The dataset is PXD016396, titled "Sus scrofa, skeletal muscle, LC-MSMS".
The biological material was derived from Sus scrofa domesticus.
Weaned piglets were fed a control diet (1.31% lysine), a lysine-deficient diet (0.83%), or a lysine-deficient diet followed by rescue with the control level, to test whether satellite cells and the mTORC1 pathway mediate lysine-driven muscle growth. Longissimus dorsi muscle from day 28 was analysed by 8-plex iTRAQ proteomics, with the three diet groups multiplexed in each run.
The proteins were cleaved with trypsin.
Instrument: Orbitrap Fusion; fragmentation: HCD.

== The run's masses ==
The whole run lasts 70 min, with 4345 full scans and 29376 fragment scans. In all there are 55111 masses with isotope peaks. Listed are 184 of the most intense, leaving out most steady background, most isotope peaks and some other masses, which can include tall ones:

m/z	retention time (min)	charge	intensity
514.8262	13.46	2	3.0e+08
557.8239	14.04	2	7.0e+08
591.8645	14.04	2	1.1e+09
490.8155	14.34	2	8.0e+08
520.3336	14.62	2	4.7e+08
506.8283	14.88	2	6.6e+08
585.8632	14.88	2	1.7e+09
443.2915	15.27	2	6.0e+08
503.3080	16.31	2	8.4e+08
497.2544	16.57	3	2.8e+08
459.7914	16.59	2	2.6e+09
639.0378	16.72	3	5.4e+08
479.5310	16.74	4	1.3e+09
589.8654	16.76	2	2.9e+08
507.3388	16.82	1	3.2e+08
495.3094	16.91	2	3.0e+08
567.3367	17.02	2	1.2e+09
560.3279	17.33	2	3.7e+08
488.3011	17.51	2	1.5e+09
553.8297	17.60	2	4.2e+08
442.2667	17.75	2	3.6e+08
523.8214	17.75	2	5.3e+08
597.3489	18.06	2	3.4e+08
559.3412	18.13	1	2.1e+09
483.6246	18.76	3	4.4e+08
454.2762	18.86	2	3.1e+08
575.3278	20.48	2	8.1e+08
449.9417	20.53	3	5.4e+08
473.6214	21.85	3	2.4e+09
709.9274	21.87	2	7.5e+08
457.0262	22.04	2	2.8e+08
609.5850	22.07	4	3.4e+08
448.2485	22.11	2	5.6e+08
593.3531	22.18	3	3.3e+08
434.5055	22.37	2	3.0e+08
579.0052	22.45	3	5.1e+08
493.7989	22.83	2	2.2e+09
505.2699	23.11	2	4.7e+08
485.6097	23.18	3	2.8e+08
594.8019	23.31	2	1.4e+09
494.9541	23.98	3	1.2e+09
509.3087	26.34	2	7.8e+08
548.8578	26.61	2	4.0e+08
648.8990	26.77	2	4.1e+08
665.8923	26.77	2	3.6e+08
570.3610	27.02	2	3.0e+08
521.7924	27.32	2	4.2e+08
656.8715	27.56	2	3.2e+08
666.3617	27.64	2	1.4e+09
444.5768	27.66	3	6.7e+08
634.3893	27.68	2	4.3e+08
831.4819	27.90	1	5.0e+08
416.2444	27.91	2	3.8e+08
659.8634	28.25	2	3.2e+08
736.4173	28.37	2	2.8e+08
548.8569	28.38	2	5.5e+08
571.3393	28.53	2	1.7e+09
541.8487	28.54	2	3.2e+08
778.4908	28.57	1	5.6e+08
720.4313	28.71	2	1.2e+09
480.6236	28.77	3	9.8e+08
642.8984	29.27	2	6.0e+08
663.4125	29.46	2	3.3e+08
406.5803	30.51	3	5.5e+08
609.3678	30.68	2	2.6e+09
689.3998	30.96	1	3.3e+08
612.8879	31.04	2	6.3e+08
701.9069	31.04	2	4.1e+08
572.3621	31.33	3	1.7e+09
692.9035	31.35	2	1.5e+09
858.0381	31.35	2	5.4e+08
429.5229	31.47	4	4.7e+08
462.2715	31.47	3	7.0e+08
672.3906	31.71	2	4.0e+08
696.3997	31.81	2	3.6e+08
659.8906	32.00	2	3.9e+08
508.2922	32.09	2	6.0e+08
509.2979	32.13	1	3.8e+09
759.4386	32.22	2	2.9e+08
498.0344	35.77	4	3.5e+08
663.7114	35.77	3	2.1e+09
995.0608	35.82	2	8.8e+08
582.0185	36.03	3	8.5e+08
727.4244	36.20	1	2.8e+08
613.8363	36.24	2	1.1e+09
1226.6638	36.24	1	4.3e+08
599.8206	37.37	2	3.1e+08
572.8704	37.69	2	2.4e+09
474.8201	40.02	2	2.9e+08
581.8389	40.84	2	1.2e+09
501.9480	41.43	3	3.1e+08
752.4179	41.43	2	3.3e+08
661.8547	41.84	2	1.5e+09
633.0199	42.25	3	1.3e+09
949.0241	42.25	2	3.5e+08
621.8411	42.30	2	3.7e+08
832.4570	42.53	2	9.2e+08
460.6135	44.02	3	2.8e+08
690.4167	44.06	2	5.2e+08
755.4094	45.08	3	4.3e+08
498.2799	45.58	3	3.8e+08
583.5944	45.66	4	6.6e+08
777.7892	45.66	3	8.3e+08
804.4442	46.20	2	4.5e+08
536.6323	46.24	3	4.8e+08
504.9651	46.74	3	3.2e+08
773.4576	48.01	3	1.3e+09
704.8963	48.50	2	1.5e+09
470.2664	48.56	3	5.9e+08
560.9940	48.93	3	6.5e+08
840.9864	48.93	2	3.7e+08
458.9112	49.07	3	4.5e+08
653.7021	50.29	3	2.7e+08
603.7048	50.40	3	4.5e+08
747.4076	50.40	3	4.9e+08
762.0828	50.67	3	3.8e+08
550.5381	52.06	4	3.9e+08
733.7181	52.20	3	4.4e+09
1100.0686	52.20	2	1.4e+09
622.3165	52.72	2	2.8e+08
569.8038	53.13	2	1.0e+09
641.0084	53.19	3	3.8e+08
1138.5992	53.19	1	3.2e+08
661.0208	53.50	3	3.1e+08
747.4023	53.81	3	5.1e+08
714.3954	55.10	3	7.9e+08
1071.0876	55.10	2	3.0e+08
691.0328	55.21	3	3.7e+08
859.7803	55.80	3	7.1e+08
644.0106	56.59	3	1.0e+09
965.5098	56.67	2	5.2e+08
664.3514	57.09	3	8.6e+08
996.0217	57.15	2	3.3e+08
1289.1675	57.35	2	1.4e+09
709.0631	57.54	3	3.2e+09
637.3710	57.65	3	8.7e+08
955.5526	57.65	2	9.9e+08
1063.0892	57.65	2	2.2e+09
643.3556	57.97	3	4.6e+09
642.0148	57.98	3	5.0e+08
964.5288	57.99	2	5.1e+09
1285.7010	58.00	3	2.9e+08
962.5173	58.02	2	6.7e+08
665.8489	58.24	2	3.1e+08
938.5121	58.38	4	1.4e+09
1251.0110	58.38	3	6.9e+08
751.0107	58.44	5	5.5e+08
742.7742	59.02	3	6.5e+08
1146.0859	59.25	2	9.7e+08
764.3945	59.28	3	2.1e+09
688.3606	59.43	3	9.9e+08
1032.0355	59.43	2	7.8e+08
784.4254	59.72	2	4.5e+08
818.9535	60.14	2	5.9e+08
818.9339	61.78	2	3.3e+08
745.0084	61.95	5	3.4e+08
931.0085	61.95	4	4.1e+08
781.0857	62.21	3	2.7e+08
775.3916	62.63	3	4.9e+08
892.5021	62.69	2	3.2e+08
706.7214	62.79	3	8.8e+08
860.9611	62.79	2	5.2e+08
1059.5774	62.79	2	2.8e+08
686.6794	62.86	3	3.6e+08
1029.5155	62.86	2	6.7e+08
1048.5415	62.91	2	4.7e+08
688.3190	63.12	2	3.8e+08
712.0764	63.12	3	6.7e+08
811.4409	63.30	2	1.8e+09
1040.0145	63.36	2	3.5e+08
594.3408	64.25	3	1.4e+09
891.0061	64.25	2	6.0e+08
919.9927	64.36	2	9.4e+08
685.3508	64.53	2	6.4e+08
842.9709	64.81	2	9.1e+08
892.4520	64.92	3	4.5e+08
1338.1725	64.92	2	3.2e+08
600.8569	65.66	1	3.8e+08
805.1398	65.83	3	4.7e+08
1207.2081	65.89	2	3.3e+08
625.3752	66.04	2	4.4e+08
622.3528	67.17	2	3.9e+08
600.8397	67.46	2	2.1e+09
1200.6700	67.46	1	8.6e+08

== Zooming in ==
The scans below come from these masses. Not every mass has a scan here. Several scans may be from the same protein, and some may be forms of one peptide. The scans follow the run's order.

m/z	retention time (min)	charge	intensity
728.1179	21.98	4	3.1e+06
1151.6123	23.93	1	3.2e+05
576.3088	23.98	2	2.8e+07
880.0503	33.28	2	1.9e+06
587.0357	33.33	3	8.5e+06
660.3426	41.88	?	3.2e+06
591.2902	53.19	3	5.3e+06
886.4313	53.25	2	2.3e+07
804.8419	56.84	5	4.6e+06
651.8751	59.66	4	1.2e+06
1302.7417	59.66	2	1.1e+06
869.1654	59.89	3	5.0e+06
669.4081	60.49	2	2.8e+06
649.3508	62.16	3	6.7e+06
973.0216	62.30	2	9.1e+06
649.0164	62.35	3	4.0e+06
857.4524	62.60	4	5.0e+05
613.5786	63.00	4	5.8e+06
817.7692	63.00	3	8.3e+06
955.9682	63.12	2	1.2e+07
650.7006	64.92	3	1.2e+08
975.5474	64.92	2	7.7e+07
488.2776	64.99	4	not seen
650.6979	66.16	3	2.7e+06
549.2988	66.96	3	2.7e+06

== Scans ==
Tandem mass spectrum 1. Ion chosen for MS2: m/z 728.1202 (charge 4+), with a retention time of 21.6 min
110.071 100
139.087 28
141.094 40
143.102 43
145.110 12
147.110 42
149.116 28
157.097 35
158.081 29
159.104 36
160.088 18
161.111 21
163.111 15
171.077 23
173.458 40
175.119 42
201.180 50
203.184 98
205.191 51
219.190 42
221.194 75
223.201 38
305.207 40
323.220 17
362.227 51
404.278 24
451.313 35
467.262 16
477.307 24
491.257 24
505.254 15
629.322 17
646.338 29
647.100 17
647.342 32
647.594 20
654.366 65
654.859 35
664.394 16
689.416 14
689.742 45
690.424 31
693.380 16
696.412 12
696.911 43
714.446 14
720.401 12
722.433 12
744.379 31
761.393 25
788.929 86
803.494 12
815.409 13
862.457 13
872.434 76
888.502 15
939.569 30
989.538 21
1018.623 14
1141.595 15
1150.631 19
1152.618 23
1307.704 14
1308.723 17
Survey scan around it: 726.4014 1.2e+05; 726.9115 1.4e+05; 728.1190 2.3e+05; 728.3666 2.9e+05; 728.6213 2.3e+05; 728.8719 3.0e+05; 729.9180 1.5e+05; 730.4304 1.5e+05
Best hit: no confident match

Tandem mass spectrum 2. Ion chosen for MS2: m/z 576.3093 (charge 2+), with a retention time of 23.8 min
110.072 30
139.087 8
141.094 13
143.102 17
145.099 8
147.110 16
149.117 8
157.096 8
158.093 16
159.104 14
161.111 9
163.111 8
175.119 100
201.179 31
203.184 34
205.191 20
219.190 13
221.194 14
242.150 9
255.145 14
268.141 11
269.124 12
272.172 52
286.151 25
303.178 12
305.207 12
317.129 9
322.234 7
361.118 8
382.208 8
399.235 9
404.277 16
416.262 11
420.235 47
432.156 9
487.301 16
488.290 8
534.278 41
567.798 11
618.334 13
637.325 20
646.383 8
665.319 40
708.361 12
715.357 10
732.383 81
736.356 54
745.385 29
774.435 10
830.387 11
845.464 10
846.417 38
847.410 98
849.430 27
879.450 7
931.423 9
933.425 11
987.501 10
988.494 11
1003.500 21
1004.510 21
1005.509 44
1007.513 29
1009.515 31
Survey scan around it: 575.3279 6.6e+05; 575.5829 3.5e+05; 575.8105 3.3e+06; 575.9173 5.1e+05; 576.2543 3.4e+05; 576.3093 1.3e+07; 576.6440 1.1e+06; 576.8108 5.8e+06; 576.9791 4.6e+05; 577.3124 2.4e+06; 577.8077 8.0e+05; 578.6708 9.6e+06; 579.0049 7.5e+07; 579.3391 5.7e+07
Best hit: [+304.2054]-DNMALQR (confidence 99%)
Source protein: Stress-70 protein, mitochondrial (HSPA9, A0A287ADJ2)
Fragment annotation: y1 = 175.119 | y2 = 303.178 | y3 = 416.262 | y4 = 487.301 | y5 = 618.334 | y6 = 732.383 | b1 = 420.235 | b2 = 534.278 | b3 = 665.319 | b4 = 736.356 | b5 = 849.430 | y1-NH3 = 158.093 | y2-NH3 = 286.151 | y3-NH3 = 399.235 | y6-NH3 = 715.357 | a3 = 637.325 | a4 = 708.361 | precursor-NH3++ = 567.798

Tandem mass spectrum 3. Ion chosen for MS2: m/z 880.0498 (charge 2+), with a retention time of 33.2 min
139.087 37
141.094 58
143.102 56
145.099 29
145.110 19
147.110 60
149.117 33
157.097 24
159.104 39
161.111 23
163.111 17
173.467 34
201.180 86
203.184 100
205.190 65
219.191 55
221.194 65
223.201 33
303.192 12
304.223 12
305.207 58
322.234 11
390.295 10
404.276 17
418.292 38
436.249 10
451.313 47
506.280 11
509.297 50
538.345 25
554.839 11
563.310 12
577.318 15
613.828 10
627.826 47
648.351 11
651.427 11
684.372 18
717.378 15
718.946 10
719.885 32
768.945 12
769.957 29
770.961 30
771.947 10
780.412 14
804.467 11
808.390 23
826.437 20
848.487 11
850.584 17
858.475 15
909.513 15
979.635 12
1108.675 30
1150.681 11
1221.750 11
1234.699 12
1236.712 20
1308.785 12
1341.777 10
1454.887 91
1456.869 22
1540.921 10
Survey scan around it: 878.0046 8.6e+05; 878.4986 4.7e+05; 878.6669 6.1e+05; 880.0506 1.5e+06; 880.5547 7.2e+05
Best hit: [+304.2054]-LK[+304.2054]EEISK[+304.2054] (confidence 85%)
Source protein: Stress-70 protein, mitochondrial (HSPA9, A0A287ADJ2)
Fragment annotation: y1 = 451.313 | y2 = 538.345 | y3 = 651.427 | y5 = 909.513 | b1 = 418.292 | b2 = 850.584 | b3 = 979.635 | b4 = 1108.675 | b4++ = 554.839 | b5 = 1221.750 | b6 = 1308.785 | a1 = 390.295 | cleaved tag = 305.207

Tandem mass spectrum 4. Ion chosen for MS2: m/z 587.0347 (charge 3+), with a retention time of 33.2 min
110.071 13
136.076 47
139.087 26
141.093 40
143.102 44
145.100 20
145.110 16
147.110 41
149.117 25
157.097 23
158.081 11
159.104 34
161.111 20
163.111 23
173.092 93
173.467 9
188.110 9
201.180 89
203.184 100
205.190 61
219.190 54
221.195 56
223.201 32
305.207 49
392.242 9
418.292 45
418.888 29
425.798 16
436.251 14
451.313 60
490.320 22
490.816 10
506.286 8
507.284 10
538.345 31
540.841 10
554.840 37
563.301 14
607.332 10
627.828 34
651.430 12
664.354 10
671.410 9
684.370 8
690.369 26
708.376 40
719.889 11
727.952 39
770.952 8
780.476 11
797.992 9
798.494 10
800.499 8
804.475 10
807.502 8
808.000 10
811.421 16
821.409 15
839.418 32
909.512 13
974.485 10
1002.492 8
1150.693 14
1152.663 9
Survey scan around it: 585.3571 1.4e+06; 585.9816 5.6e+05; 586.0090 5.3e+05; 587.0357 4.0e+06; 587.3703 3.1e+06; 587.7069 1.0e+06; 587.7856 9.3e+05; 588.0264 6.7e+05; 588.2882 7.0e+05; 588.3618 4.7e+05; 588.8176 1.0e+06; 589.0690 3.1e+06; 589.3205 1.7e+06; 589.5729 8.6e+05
Same neutral mass as scan 3, in a different charge state and at about the same time. The peaks in common include that scan's b1, b4++, y1, y2, y3 and y5.
Best hit: [+304.2054]-LK[+304.2054]EEISK[+304.2054] (confidence 95%)
Source protein: Stress-70 protein, mitochondrial (HSPA9, A0A287ADJ2)
Fragment annotation: y1 = 451.313 | y2 = 538.345 | y3 = 651.430 | y4 = 780.476 | y5 = 909.512 | y6++ = 671.410 | b1 = 418.292 | b2++ = 425.798 | b3++ = 490.320 | b4++ = 554.840

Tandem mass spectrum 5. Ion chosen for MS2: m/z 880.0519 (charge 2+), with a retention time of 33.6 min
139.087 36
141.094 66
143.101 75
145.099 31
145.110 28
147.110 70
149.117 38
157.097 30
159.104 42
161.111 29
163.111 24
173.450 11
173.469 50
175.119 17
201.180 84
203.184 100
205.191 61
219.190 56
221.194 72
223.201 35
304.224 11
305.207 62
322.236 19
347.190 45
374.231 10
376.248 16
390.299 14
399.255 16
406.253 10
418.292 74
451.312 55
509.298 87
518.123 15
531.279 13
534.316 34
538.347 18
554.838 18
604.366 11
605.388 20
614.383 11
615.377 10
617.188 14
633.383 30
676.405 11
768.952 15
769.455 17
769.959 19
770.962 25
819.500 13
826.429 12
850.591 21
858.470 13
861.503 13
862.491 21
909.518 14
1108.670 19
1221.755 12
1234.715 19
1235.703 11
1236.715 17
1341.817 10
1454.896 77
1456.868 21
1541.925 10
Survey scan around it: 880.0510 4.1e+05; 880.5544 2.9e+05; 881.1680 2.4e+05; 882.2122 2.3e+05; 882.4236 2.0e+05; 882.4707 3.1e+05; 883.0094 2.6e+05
The same precursor as scan 3 and at about the same time. The peaks in common include that scan's b1, b2, b4, b4++, b5, y1, y2 and y5.
Best hit: [+304.2054]-LK[+304.2054]EEISK[+304.2054] (confidence 85%)
Source protein: Stress-70 protein, mitochondrial (HSPA9, A0A287ADJ2)
Fragment annotation: y1 = 451.312 | y2 = 538.347 | y5 = 909.518 | y6 = 1341.817 | b1 = 418.292 | b2 = 850.591 | b4 = 1108.670 | b4++ = 554.838 | b5 = 1221.755 | a1 = 390.299 | cleaved tag = 305.207

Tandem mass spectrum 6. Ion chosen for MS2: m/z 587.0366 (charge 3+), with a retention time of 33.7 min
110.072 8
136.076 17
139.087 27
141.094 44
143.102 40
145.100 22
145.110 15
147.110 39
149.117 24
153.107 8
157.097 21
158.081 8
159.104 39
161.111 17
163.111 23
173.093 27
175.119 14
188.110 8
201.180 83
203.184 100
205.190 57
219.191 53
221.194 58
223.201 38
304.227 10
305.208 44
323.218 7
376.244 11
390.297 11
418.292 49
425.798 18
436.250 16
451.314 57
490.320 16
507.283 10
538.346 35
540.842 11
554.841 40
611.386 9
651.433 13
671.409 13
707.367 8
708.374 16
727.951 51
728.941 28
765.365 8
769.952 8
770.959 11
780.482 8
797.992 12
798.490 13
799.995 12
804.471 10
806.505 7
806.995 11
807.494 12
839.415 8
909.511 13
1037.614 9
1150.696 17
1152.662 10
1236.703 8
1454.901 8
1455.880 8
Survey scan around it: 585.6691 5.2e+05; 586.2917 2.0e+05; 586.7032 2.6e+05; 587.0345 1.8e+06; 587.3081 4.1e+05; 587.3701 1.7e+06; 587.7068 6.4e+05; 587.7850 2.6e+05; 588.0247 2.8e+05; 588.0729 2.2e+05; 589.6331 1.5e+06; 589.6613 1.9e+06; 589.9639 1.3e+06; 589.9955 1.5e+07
Same neutral mass as scan 5, at another charge and at about the same time. Shared peaks include that scan's b1, b4++, y1, y2 and y5.
Best hit: [+304.2054]-LK[+304.2054]EEISK[+304.2054] (confidence 95%)
Source protein: Stress-70 protein, mitochondrial (HSPA9, A0A287ADJ2)
Fragment annotation: y1 = 451.314 | y2 = 538.346 | y3 = 651.433 | y4 = 780.482 | y5 = 909.511 | y6++ = 671.409 | b1 = 418.292 | b2++ = 425.798 | b3++ = 490.320 | b4++ = 554.841 | b5++ = 611.386 | a1 = 390.297 | cleaved tag = 305.208

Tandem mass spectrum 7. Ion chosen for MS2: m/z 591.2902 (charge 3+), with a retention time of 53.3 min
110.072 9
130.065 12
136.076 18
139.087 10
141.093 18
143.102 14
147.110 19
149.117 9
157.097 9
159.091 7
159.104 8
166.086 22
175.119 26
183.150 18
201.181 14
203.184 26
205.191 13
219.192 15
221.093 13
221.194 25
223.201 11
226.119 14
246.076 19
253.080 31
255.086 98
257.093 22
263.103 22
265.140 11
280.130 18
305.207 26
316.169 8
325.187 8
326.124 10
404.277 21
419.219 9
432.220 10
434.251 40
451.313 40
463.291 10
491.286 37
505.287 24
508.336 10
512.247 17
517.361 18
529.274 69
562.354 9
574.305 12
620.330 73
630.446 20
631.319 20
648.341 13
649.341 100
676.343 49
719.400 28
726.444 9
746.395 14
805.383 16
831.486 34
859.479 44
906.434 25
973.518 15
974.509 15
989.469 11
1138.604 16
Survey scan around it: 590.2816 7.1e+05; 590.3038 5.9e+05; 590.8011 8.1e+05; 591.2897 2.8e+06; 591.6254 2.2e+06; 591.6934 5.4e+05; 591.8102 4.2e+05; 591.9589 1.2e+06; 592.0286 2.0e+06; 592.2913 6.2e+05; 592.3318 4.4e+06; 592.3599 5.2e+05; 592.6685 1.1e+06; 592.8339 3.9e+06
Best hit: [+304.2054]-WEVM[+15.9949]TEFPQER (confidence 99%)
Source protein: BBSome complex member BBS5 (KLHL41, A0A8D0JKT1)
Fragment annotation: y1 = 175.119 | y3 = 432.220 | y4 = 529.274 | y4++ = 265.140 | y5 = 676.343 | y6 = 805.383 | y7 = 906.434 | b1 = 491.286 | b2 = 620.330 | b3 = 719.400 | y4-NH3 = 512.247 | y8-CH4SO = 989.469 | a1 = 463.291 | immonium W = 159.091

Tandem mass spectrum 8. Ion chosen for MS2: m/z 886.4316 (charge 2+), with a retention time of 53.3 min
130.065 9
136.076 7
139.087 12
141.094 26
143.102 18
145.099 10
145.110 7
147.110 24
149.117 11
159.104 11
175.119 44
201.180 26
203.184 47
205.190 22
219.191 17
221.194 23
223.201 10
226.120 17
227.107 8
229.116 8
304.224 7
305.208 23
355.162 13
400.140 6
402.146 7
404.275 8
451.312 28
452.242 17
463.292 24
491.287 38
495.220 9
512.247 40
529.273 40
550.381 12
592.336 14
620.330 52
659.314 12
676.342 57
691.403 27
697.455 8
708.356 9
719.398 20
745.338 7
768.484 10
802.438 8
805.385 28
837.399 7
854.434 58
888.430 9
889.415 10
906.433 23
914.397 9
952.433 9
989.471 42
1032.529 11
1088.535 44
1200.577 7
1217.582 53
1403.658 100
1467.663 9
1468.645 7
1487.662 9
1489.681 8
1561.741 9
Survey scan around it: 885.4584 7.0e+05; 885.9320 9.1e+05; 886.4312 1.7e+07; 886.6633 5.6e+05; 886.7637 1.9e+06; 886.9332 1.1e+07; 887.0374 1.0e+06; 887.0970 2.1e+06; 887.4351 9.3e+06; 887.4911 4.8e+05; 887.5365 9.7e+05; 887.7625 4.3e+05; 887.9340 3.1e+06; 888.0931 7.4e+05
The same neutral mass as scan 7, at another charge and at about the same time. The peaks in common include scan 7's b2, b3, y1, y4, y5, y6 and y7.
Best hit: [+304.2054]-WEVM[+15.9949]TEFPQER (confidence 99%)
Source protein: BBSome complex member BBS5 (KLHL41, A0A8D0JKT1)
Fragment annotation: y1 = 175.119 | y4 = 529.273 | y5 = 676.342 | y6 = 805.385 | y7 = 906.433 | b2 = 620.330 | b3 = 719.398 | y4-NH3 = 512.247 | y5-NH3 = 659.314 | y7-H2O = 888.430 | y8-CH4SO = 989.471 | y9-CH4SO = 1088.535 | y10-CH4SO = 1217.582 | b4-CH4SO = 802.438 | b6-CH4SO = 1032.529 | a2 = 592.336 | a3 = 691.403 | precursor-CH4SO++ = 854.434 | internal PQE = 355.162

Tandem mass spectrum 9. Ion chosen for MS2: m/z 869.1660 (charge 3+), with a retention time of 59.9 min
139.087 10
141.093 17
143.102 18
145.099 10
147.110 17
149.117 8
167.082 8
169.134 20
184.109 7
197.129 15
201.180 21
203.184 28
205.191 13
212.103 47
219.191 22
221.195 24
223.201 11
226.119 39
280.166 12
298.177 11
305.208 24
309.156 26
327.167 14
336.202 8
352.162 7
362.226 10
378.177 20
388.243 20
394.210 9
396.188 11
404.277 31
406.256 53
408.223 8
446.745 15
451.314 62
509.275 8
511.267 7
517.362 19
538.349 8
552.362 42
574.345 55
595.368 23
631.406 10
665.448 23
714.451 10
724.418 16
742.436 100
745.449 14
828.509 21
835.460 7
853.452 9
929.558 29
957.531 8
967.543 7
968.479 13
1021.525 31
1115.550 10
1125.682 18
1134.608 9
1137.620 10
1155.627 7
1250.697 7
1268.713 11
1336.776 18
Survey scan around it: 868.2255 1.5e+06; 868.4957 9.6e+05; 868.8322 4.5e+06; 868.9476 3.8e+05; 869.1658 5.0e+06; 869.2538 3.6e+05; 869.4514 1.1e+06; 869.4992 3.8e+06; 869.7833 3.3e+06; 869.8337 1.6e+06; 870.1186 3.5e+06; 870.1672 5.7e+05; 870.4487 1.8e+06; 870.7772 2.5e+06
Best hit: [+304.2054]-TPAPAPQTSLPNPVTYLTK[+304.2054] isolated at M+1 (confidence 99%)
Source protein: NADH dehydrogenase [ubiquinone] 1 beta subcomplex subunit 10 (A0A8D0R7A9)
Fragment annotation: y1 = 451.314 | y2 = 552.362 | y3 = 665.448 | y4 = 828.509 | y5 = 929.558 | y7 = 1125.682 | y9 = 1336.776 | b1 = 406.256 | b3 = 574.345 | b5 = 742.436 | b7 = 967.543 | b9 = 1155.627 | b10 = 1268.713 | b5-H2O = 724.418 | b9-H2O = 1137.620 | b10-H2O = 1250.697 | internal SLP-H2O = 280.166 | internal SLP = 298.177 | internal PNP = 309.156 | internal PQT = 327.167 | internal PAPQ = 394.210 | internal PNPV = 408.223

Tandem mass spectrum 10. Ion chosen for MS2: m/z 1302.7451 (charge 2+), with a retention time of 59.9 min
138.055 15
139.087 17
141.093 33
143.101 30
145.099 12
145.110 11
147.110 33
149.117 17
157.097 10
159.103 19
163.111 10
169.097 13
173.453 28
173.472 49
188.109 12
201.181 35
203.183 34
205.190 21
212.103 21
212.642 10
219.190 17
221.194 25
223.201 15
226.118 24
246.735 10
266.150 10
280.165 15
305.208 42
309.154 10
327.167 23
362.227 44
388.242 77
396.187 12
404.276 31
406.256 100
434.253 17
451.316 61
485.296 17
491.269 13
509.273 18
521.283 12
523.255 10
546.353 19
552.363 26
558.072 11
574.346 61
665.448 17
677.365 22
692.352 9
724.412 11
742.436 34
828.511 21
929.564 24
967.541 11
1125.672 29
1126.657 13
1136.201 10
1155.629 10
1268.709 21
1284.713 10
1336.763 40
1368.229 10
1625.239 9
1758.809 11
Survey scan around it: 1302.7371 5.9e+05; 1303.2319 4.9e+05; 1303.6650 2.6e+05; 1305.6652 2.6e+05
Best hit: [+304.2054]-TPAPAPQTSLPNPVTYLTK[+304.2054] (confidence 99%)
Source protein: NADH dehydrogenase [ubiquinone] 1 beta subcomplex subunit 10 (A0A8D0R7A9)
Fragment annotation: y1 = 451.316 | y2 = 552.363 | y3 = 665.448 | y4 = 828.511 | y5 = 929.564 | y7 = 1125.672 | y9 = 1336.763 | b1 = 406.256 | b3 = 574.346 | b5 = 742.436 | b7 = 967.541 | b9 = 1155.629 | b10 = 1268.709 | b2-H2O = 485.296 | b5-H2O = 724.412 | a3 = 546.353 | internal PAP = 266.150 | internal PNP = 309.154 | internal PQT = 327.167 | internal PNPVT = 509.273

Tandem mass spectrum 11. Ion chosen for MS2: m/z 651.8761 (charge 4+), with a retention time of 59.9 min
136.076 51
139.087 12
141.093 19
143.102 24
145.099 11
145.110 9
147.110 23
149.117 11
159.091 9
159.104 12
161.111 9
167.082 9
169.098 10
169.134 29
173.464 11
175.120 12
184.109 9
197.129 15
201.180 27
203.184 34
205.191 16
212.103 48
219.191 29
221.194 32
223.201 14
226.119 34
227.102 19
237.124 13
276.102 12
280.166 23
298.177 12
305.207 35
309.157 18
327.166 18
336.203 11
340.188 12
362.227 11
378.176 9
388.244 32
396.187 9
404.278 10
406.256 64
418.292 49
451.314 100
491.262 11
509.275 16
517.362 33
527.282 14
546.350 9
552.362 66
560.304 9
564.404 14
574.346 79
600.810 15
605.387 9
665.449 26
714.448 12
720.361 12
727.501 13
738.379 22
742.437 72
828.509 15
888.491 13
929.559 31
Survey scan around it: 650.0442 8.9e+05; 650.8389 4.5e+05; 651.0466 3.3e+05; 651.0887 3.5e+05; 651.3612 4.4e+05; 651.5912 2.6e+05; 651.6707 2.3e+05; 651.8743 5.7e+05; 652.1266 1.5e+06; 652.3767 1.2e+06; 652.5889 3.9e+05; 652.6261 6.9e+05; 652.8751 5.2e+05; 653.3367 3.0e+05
The same neutral mass as scan 10, in a different charge state and at about the same time. Shared peaks include scan 10's b1, b3, b5, y1, y2, y3, y4 and y5.
Best hit: [+304.2054]-TPAPAPQTSLPNPVTYLTK[+304.2054] (confidence 90%)
Source protein: NADH dehydrogenase [ubiquinone] 1 beta subcomplex subunit 10 (A0A8D0R7A9)
Fragment annotation: y1 = 451.314 | y2 = 552.362 | y3 = 665.449 | y4 = 828.509 | y5 = 929.559 | b1 = 406.256 | b3 = 574.346 | b5 = 742.437 | a3 = 546.350 | internal SLP-H2O = 280.166 | internal SLP = 298.177 | internal PNP = 309.157 | internal PQT = 327.166 | internal PQTSL = 527.282 | immonium Y = 136.076

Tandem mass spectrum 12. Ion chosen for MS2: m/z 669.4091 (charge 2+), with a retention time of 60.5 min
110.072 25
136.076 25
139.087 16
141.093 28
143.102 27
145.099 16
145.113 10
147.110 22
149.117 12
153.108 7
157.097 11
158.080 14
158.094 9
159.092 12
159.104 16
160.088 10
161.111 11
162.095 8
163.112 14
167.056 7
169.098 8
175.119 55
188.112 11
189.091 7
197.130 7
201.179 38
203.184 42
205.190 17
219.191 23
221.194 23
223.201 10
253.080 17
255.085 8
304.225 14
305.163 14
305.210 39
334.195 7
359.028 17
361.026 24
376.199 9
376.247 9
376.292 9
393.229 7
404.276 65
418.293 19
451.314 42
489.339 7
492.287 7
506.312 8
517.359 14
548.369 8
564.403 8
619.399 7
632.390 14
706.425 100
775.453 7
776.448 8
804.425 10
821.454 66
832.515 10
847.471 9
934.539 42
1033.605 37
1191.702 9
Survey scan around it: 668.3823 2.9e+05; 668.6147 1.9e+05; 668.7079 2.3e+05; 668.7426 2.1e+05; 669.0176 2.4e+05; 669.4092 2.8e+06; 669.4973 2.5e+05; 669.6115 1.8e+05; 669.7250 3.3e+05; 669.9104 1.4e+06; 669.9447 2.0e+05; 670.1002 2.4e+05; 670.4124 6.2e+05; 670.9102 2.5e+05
Best hit: [+304.2054]-VIN[+0.9840]SILAFR (confidence 99%)
Source protein: Aminoacylase-1 (ACY1, P37111)
Fragment annotation: y1 = 175.119 | y3 = 393.229 | y4 = 506.312 | y5 = 619.399 | y6 = 706.425 | y7 = 821.454 | y8 = 934.539 | b1 = 404.276 | b2 = 517.359 | b3 = 632.390 | b5 = 832.515 | y1-NH3 = 158.094 | y2-NH3 = 305.163 | y3-NH3 = 376.199 | y7-NH3 = 804.425 | a1 = 376.292

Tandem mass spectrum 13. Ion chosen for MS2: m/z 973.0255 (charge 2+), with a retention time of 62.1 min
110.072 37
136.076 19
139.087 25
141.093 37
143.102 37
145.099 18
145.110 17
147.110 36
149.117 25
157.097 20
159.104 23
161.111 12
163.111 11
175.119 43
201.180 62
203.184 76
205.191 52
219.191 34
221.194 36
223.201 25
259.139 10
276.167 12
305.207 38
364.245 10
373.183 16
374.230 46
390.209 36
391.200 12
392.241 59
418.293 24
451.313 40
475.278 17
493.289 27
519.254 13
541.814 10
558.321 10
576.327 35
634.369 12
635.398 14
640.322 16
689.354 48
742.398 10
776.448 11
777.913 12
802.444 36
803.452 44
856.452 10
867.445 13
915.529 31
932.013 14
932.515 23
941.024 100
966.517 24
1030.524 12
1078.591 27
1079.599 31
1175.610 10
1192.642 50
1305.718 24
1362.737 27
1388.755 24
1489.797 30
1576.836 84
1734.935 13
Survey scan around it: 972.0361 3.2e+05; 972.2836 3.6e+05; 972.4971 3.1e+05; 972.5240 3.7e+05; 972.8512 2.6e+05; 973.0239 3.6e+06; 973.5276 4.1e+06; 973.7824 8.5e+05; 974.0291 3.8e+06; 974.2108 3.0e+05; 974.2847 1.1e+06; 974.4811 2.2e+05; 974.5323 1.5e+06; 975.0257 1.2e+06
Best hit: [+304.2054]-STM[+15.9949]INYLLGLENTR (confidence 99%)
Source protein: Sarcalumenin (SRL, F1RK48)
Fragment annotation: y1 = 175.119 | y2 = 276.167 | y3 = 390.209 | y4 = 519.254 | y6 = 689.354 | y7 = 802.444 | y8 = 915.529 | y9 = 1078.591 | y10 = 1192.642 | y11 = 1305.718 | b1 = 392.241 | b2 = 493.289 | b3 = 640.322 | b5 = 867.445 | b6 = 1030.524 | y2-NH3 = 259.139 | y3-NH3 = 373.183 | y10-NH3 = 1175.610 | y12-CH4SO = 1388.755 | y13-CH4SO = 1489.797 | b2-H2O = 475.278 | b3-CH4SO = 576.327 | b6-CH4SO = 966.517 | b7-CH4SO = 1079.599 | a1 = 364.245 | precursor-CH4SO++ = 941.024 | internal INY = 391.200 | immonium Y = 136.076

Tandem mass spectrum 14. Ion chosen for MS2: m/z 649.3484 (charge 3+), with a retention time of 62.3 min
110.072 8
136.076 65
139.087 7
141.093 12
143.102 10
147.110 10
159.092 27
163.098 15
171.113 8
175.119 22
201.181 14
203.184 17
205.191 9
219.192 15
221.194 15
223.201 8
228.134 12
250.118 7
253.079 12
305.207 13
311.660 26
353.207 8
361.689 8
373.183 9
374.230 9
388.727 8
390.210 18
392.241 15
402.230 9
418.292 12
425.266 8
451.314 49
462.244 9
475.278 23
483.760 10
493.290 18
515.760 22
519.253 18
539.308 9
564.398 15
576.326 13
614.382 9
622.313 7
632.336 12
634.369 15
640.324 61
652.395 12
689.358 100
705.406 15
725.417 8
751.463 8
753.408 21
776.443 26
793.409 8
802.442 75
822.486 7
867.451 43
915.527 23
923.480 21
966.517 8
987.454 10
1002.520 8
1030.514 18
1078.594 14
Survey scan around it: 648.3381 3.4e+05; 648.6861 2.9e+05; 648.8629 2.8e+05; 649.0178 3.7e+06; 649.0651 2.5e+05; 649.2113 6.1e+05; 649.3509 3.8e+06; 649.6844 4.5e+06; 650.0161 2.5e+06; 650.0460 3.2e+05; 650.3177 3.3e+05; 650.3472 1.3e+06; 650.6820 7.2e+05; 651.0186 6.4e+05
Best hit: [+304.2054]-STM[+15.9949]INYLLGLENTR isolated at M+1 (confidence 99%)
Source protein: Sarcalumenin (SRL, F1RK48)
Fragment annotation: y1 = 175.119 | y3 = 390.210 | y4 = 519.253 | y5 = 632.336 | y6 = 689.358 | y7 = 802.442 | y8 = 915.527 | y9 = 1078.594 | b1 = 392.241 | b2 = 493.290 | b3 = 640.324 | b4 = 753.408 | b5 = 867.451 | b6 = 1030.514 | y3-NH3 = 373.183 | b2-H2O = 475.278 | b3-CH4SO = 576.326 | b3-H2O = 622.313 | b6-CH4SO = 966.517 | a4 = 725.417 | a6 = 1002.520 | internal LG = 171.113 | internal IN = 228.134 | immonium Y = 136.076

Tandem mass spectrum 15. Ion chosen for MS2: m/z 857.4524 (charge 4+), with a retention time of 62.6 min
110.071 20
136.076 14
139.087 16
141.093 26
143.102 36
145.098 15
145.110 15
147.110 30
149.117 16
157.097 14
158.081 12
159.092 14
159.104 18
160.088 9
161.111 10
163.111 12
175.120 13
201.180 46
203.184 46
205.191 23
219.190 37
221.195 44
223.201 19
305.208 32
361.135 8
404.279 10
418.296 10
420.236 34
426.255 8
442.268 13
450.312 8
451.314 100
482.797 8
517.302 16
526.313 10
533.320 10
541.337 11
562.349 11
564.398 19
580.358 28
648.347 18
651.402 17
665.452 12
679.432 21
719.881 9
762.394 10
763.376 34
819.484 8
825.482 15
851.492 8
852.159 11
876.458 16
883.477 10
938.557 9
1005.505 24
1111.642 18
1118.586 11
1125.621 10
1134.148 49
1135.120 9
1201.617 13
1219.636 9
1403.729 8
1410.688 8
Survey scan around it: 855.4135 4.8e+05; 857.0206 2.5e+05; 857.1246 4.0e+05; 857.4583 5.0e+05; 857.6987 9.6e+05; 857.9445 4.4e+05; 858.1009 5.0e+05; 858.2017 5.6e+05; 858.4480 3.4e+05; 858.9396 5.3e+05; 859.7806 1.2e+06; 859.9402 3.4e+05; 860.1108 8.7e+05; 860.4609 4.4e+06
Best hit: [+304.2054]-HVGPGVLSMANAGPNTNGSQFFIC[+57.0215]TIK[+304.2054] isolated at M+1 (confidence 65%); [+304.2054]-HVGPGVLSMANAGPNTN[+0.9840]GSQFFIC[+57.0215]TIK[+304.2054] (confidence 15%)
Source protein: Peptidyl-prolyl cis-trans isomerase (PPIF, F1S2E3)
Fragment annotation under the best match: y1 = 451.314 | y2 = 564.398 | y3 = 665.452 | y4 = 825.482 | y5 = 938.557 | b1 = 442.268 | b2 = 541.337 | b6 = 851.492 | b6++ = 426.255 | b7++ = 482.797 | b8++ = 526.313 | b12++ = 719.881 | b3-H2O = 580.358 | b8-H2O++ = 517.302 | immonium H = 110.071 | cleaved tag = 305.208

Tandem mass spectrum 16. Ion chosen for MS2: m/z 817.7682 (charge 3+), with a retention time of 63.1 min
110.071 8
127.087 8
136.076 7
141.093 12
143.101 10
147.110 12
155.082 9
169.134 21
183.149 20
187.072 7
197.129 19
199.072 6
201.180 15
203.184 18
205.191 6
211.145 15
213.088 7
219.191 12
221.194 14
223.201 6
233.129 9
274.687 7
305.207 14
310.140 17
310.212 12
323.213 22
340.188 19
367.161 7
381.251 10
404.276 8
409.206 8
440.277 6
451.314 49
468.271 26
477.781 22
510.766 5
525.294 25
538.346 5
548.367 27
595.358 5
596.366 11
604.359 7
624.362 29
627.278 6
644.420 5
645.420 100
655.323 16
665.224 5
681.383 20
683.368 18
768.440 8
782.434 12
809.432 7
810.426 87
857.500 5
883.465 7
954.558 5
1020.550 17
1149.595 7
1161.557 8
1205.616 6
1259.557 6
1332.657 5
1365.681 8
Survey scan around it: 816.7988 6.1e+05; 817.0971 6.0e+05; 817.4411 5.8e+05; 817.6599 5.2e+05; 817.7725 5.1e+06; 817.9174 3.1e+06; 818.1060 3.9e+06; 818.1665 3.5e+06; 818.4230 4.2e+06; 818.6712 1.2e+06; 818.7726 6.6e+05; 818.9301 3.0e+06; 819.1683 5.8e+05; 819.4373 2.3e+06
Best hit: [+304.2054]-VEAVNMAEGIIHDTESK[+304.2054] (confidence 90%)
Source protein: Stress-70 protein, mitochondrial (HSPA9, A0A287ADJ2)
Fragment annotation: y1 = 451.314 | y2 = 538.346 | y4 = 768.440 | y5 = 883.465 | y6++ = 510.766 | b1 = 404.276 | b3 = 604.359 | b9 = 1205.616 | immonium H = 110.071

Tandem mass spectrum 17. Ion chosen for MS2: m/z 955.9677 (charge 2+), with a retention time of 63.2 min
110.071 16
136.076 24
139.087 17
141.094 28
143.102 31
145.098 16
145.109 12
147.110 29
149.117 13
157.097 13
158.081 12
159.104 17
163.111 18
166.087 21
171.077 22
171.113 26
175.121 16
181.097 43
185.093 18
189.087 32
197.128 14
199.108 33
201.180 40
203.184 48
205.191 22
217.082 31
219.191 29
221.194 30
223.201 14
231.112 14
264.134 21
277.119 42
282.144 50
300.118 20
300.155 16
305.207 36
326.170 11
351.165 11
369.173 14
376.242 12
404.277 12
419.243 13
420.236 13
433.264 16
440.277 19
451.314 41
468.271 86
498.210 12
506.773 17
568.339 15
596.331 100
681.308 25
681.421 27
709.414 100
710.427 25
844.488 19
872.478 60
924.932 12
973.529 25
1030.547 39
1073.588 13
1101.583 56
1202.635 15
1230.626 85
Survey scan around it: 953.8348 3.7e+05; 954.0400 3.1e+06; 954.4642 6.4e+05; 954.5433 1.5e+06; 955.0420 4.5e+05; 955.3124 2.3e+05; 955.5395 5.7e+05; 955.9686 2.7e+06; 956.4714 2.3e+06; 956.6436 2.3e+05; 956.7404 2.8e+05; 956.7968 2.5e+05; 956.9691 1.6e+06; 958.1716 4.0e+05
Best hit: [+304.2054]-YQLYTGAEPTTSEF (confidence 99%)
Source protein: Sarcalumenin (SRL, F1RK48)
Fragment annotation: y1 = 166.087 | y6 = 681.308 | b1 = 468.271 | b2 = 596.331 | b3 = 709.414 | b4 = 872.478 | b5 = 973.529 | b6 = 1030.547 | b7 = 1101.583 | b8 = 1230.626 | y2-H2O = 277.119 | a1 = 440.277 | a2 = 568.339 | a3 = 681.421 | a4 = 844.488 | a7 = 1073.588 | a8 = 1202.635 | internal TS-H2O = 171.077 | internal PT-CO = 171.113 | internal PT-H2O = 181.097 | internal TS = 189.087 | internal PT = 199.108 | internal SE = 217.082 | internal PTT-H2O = 282.144 | internal PTT = 300.155 | immonium Y = 136.076

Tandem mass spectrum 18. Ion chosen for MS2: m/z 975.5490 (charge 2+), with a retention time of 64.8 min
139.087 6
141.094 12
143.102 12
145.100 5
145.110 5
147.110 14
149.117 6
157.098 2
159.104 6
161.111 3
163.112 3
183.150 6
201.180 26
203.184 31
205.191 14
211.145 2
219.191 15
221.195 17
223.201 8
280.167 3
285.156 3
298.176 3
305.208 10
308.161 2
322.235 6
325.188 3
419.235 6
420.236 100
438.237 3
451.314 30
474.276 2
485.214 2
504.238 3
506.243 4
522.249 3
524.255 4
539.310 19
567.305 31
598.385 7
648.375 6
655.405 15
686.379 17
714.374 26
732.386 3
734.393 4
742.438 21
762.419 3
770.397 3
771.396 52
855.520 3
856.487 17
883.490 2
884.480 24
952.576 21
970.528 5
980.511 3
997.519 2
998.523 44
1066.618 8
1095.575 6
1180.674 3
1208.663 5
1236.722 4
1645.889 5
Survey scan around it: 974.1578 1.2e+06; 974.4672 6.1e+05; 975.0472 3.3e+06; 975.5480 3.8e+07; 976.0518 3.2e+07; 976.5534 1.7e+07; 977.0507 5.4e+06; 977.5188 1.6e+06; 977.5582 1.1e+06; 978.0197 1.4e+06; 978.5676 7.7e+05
Best hit: [+304.2054]-DFFGINPISGFK[+304.2054] (confidence 99%)
Source protein: Sarcalumenin (SRL, F1RK48)
Fragment annotation: y1 = 451.314 | y2 = 598.385 | y3 = 655.405 | y4 = 742.438 | y5 = 855.520 | y6 = 952.576 | y7 = 1066.618 | y9 = 1236.722 | b1 = 420.236 | b2 = 567.305 | b3 = 714.374 | b4 = 771.396 | b5 = 884.480 | b6 = 998.523 | b7 = 1095.575 | b8 = 1208.663 | b6-H2O = 980.511 | a2 = 539.310 | a3 = 686.379 | a5 = 856.487 | a6 = 970.528 | internal PI-CO = 183.150 | internal PI = 211.145 | internal PIS-H2O = 280.167 | internal GIN = 285.156 | internal PIS = 298.176 | internal INP = 325.188

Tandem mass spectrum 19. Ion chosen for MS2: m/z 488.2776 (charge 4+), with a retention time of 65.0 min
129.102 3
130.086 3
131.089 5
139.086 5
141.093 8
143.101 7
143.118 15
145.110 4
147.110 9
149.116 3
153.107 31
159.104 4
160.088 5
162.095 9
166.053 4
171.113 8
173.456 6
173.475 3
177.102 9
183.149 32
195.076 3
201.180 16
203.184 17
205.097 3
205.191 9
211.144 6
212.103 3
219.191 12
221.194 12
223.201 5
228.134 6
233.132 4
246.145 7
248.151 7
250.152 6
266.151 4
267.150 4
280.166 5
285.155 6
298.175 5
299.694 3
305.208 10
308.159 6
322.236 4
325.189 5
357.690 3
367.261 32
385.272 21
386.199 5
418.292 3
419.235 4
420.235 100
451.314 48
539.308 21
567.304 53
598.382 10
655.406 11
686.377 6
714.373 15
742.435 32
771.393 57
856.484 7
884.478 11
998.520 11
The same neutral mass as scan 18, in a different charge state and at about the same time. Recurring here: that scan's b3, b4, b5, b6, y1, y2, y3 and y4.
Best hit: [+304.2054]-DFFGINPISGFK[+304.2054] (confidence 99%)
Source protein: Sarcalumenin (SRL, F1RK48)
Fragment annotation: y1 = 451.314 | y2 = 598.382 | y2++ = 299.694 | y3 = 655.406 | y4 = 742.435 | b1 = 420.235 | b2 = 567.304 | b3 = 714.373 | b4 = 771.393 | b5 = 884.478 | b6 = 998.520 | a2 = 539.308 | a3 = 686.377 | a5 = 856.484 | internal GI-CO = 143.118 | internal GI = 171.113 | internal FG-CO = 177.102 | internal PI-CO = 183.149 | internal FG = 205.097 | internal PI = 211.144 | internal NP = 212.103 | internal IN = 228.134 | internal PIS-H2O = 280.166 | internal GIN = 285.155 | internal PIS = 298.175 | cleaved tag = 305.208

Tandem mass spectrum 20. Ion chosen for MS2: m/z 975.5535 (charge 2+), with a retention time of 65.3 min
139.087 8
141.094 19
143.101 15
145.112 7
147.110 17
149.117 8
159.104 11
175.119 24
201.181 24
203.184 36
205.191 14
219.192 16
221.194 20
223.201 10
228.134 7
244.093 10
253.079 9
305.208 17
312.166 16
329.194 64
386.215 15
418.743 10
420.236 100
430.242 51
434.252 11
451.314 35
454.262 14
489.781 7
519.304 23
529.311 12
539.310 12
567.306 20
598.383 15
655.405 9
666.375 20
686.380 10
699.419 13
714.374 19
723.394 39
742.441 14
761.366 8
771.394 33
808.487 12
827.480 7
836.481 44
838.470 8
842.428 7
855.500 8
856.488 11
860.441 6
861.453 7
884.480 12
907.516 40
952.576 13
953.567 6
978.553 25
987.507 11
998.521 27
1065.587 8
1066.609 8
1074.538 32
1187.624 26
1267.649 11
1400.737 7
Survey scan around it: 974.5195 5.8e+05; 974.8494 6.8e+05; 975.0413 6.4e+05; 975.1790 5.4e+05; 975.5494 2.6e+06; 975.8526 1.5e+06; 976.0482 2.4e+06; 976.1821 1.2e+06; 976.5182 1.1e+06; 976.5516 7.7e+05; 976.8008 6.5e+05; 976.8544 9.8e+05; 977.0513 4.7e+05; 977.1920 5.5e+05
Same precursor as scan 18 and at about the same time. The peaks in common include that scan's b5, b6, y1, y2, y3, y4, y6 and y7.
Best hit: [+304.2054]-DFFGINPISGFK[+304.2054] (confidence 99%)
Source protein: Sarcalumenin (SRL, F1RK48)
Fragment annotation: y1 = 451.314 | y2 = 598.383 | y3 = 655.405 | y4 = 742.441 | y6 = 952.576 | y7 = 1066.609 | b1 = 420.236 | b2 = 567.306 | b3 = 714.374 | b4 = 771.394 | b5 = 884.480 | b6 = 998.521 | a2 = 539.310 | a3 = 686.380 | a5 = 856.488

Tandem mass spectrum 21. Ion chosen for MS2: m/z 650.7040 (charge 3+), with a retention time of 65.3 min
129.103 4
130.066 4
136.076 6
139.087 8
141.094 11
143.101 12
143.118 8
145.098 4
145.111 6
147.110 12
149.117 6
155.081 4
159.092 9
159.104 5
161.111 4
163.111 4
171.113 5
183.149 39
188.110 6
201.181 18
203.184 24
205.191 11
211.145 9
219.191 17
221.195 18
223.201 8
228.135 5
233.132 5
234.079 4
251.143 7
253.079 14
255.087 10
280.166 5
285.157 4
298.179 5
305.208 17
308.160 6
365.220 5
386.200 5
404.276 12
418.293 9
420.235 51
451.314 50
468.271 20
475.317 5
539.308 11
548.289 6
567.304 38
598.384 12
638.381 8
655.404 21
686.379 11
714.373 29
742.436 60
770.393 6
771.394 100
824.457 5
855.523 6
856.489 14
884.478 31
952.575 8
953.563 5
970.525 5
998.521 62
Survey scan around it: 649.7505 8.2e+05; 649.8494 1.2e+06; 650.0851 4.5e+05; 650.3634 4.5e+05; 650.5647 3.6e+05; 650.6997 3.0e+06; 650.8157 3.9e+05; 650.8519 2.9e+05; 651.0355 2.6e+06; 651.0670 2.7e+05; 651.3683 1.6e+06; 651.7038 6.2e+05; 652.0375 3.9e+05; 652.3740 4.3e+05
Same neutral mass as scan 20, at another charge and at about the same time. The peaks in common include that scan's b4, b5, b6, y1, y2, y3, y4 and y6.
Best hit: [+304.2054]-DFFGINPISGFK[+304.2054] (confidence 99%)
Source protein: Sarcalumenin (SRL, F1RK48)
Fragment annotation: y1 = 451.314 | y2 = 598.384 | y3 = 655.404 | y4 = 742.436 | y5 = 855.523 | y6 = 952.575 | b1 = 420.235 | b2 = 567.304 | b3 = 714.373 | b4 = 771.394 | b5 = 884.478 | b6 = 998.521 | y3-NH3 = 638.381 | y6-NH3++ = 468.271 | a2 = 539.308 | a3 = 686.379 | a6 = 970.525 | internal GI-CO = 143.118 | internal GI = 171.113 | internal PI-CO = 183.149 | internal PI = 211.145 | internal IN = 228.135

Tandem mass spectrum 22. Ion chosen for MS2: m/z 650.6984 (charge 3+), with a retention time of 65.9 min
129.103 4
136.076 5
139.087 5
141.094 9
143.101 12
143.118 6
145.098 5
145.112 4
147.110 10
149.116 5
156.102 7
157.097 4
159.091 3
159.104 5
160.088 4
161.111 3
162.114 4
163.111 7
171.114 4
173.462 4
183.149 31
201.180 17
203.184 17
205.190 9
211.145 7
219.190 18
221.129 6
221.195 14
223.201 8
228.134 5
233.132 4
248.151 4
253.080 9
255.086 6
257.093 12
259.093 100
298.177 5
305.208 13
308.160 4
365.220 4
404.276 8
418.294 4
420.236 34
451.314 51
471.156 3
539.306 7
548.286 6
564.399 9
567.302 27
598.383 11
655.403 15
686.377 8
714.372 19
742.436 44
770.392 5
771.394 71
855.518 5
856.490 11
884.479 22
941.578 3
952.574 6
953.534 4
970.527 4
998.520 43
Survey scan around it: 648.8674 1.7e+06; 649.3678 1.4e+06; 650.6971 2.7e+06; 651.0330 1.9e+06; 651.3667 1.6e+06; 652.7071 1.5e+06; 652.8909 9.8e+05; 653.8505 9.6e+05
Same neutral mass as scan 19, at another charge. The peaks in common include scan 19's b3, b4, b5, b6, y1, y2, y3 and y4.
Best hit: [+304.2054]-DFFGINPISGFK[+304.2054] (confidence 99%)
Source protein: Sarcalumenin (SRL, F1RK48)
Fragment annotation: y1 = 451.314 | y2 = 598.383 | y3 = 655.403 | y4 = 742.436 | y5 = 855.518 | y6 = 952.574 | b1 = 420.236 | b2 = 567.302 | b3 = 714.372 | b4 = 771.394 | b5 = 884.479 | b6 = 998.520 | a2 = 539.306 | a3 = 686.377 | a6 = 970.527 | internal GI-CO = 143.118 | internal GI = 171.114 | internal IN = 228.134 | internal PIS = 298.177

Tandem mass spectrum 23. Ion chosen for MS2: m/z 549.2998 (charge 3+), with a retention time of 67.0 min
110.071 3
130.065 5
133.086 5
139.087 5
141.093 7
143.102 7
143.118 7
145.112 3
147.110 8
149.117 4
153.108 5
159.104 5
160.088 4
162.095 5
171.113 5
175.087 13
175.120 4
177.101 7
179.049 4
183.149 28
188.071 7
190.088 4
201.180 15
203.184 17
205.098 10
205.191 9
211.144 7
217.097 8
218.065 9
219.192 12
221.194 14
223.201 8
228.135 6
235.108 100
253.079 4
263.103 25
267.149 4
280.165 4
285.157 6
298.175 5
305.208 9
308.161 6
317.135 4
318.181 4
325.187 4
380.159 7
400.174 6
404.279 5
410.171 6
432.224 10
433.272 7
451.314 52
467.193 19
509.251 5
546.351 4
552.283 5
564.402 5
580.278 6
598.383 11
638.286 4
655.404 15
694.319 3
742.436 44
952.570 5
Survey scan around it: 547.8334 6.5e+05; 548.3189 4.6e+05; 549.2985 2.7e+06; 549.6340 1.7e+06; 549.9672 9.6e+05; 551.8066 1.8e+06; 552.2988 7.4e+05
Relative to scan 22, this peptide measures about 304.20 Da lighter. Shared peaks include scan 22's y1, y2, y3, y4 and y6. Shifted by that mass: scan 22's b2 to 263.103, b3 to 410.171, b4 to 467.193, b5 to 580.278, b6 to 694.319.
Best hit: DFFGINPISGFK[+304.2054] (confidence 99%)
Source protein: Sarcalumenin (SRL, F1RK48)
Fragment annotation: y1 = 451.314 | y2 = 598.383 | y3 = 655.404 | y4 = 742.436 | y6 = 952.570 | b2 = 263.103 | b3 = 410.171 | b4 = 467.193 | b5 = 580.278 | b6 = 694.319 | a2 = 235.108 | a5 = 552.283 | internal GI-CO = 143.118 | internal GI = 171.113 | internal FG-CO = 177.101 | internal PI-CO = 183.149 | internal FG = 205.098 | internal PI = 211.144 | internal IN = 228.135 | internal PIS-H2O = 280.165 | internal GIN = 285.157 | internal PIS = 298.175 | internal FGI = 318.181 | internal INP = 325.187 | internal FGIN = 432.224

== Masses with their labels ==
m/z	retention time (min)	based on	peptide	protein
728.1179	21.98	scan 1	unassigned	-
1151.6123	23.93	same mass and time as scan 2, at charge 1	[+304.2054]-DNMALQR	HSPA9
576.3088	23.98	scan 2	[+304.2054]-DNMALQR	HSPA9
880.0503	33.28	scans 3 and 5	[+304.2054]-LK[+304.2054]EEISK[+304.2054]	HSPA9
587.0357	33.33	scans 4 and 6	[+304.2054]-LK[+304.2054]EEISK[+304.2054]	HSPA9
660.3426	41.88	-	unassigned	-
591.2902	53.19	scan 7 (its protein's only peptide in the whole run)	[+304.2054]-WEVM[+15.9949]TEFPQER	KLHL41 (rests on one peptide)
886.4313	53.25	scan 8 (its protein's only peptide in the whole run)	[+304.2054]-WEVM[+15.9949]TEFPQER	KLHL41 (rests on one peptide)
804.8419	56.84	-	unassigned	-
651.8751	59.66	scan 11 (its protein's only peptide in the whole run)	[+304.2054]-TPAPAPQTSLPNPVTYLTK[+304.2054]	NADH dehydrogenase [ubiquinone] 1 beta subcomplex subunit 10 (A0A8D0R7A9) (rests on one peptide)
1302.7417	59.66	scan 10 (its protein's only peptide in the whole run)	[+304.2054]-TPAPAPQTSLPNPVTYLTK[+304.2054]	NADH dehydrogenase [ubiquinone] 1 beta subcomplex subunit 10 (A0A8D0R7A9) (rests on one peptide)
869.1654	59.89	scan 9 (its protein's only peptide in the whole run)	[+304.2054]-TPAPAPQTSLPNPVTYLTK[+304.2054] isolated at M+1	NADH dehydrogenase [ubiquinone] 1 beta subcomplex subunit 10 (A0A8D0R7A9) (rests on one peptide)
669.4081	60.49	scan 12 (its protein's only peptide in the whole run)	[+304.2054]-VIN[+0.9840]SILAFR	ACY1 (rests on one peptide)
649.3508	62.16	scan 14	[+304.2054]-STM[+15.9949]INYLLGLENTR isolated at M+1	SRL
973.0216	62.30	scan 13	[+304.2054]-STM[+15.9949]INYLLGLENTR	SRL
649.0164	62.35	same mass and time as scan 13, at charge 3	[+304.2054]-STM[+15.9949]INYLLGLENTR	SRL
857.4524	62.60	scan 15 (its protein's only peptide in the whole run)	[+304.2054]-HVGPGVLSMANAGPNTNGSQFFIC[+57.0215]TIK[+304.2054] isolated at M+1 (uncertain)	PPIF (rests on one peptide)
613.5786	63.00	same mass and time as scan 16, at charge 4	[+304.2054]-VEAVNMAEGIIHDTESK[+304.2054]	HSPA9
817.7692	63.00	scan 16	[+304.2054]-VEAVNMAEGIIHDTESK[+304.2054]	HSPA9
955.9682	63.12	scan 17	[+304.2054]-YQLYTGAEPTTSEF	SRL
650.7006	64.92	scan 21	[+304.2054]-DFFGINPISGFK[+304.2054]	SRL
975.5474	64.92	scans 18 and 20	[+304.2054]-DFFGINPISGFK[+304.2054]	SRL
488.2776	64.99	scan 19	[+304.2054]-DFFGINPISGFK[+304.2054]	SRL
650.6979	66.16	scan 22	[+304.2054]-DFFGINPISGFK[+304.2054]	SRL
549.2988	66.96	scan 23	DFFGINPISGFK[+304.2054]	SRL

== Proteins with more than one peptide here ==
- Scans 2, 3, 4, 5, 6 and 16: 3 peptides of Stress-70 protein, mitochondrial (HSPA9, A0A287ADJ2). These scans cover residues 301-307, 579-595 and 611-617 of its 679 residues.
- Scans 13, 14, 17, 18, 19, 20, 21, 22 and 23: 3 peptides of Sarcalumenin (SRL, F1RK48). These scans cover residues 438-465 and 734-745 of its 804 residues.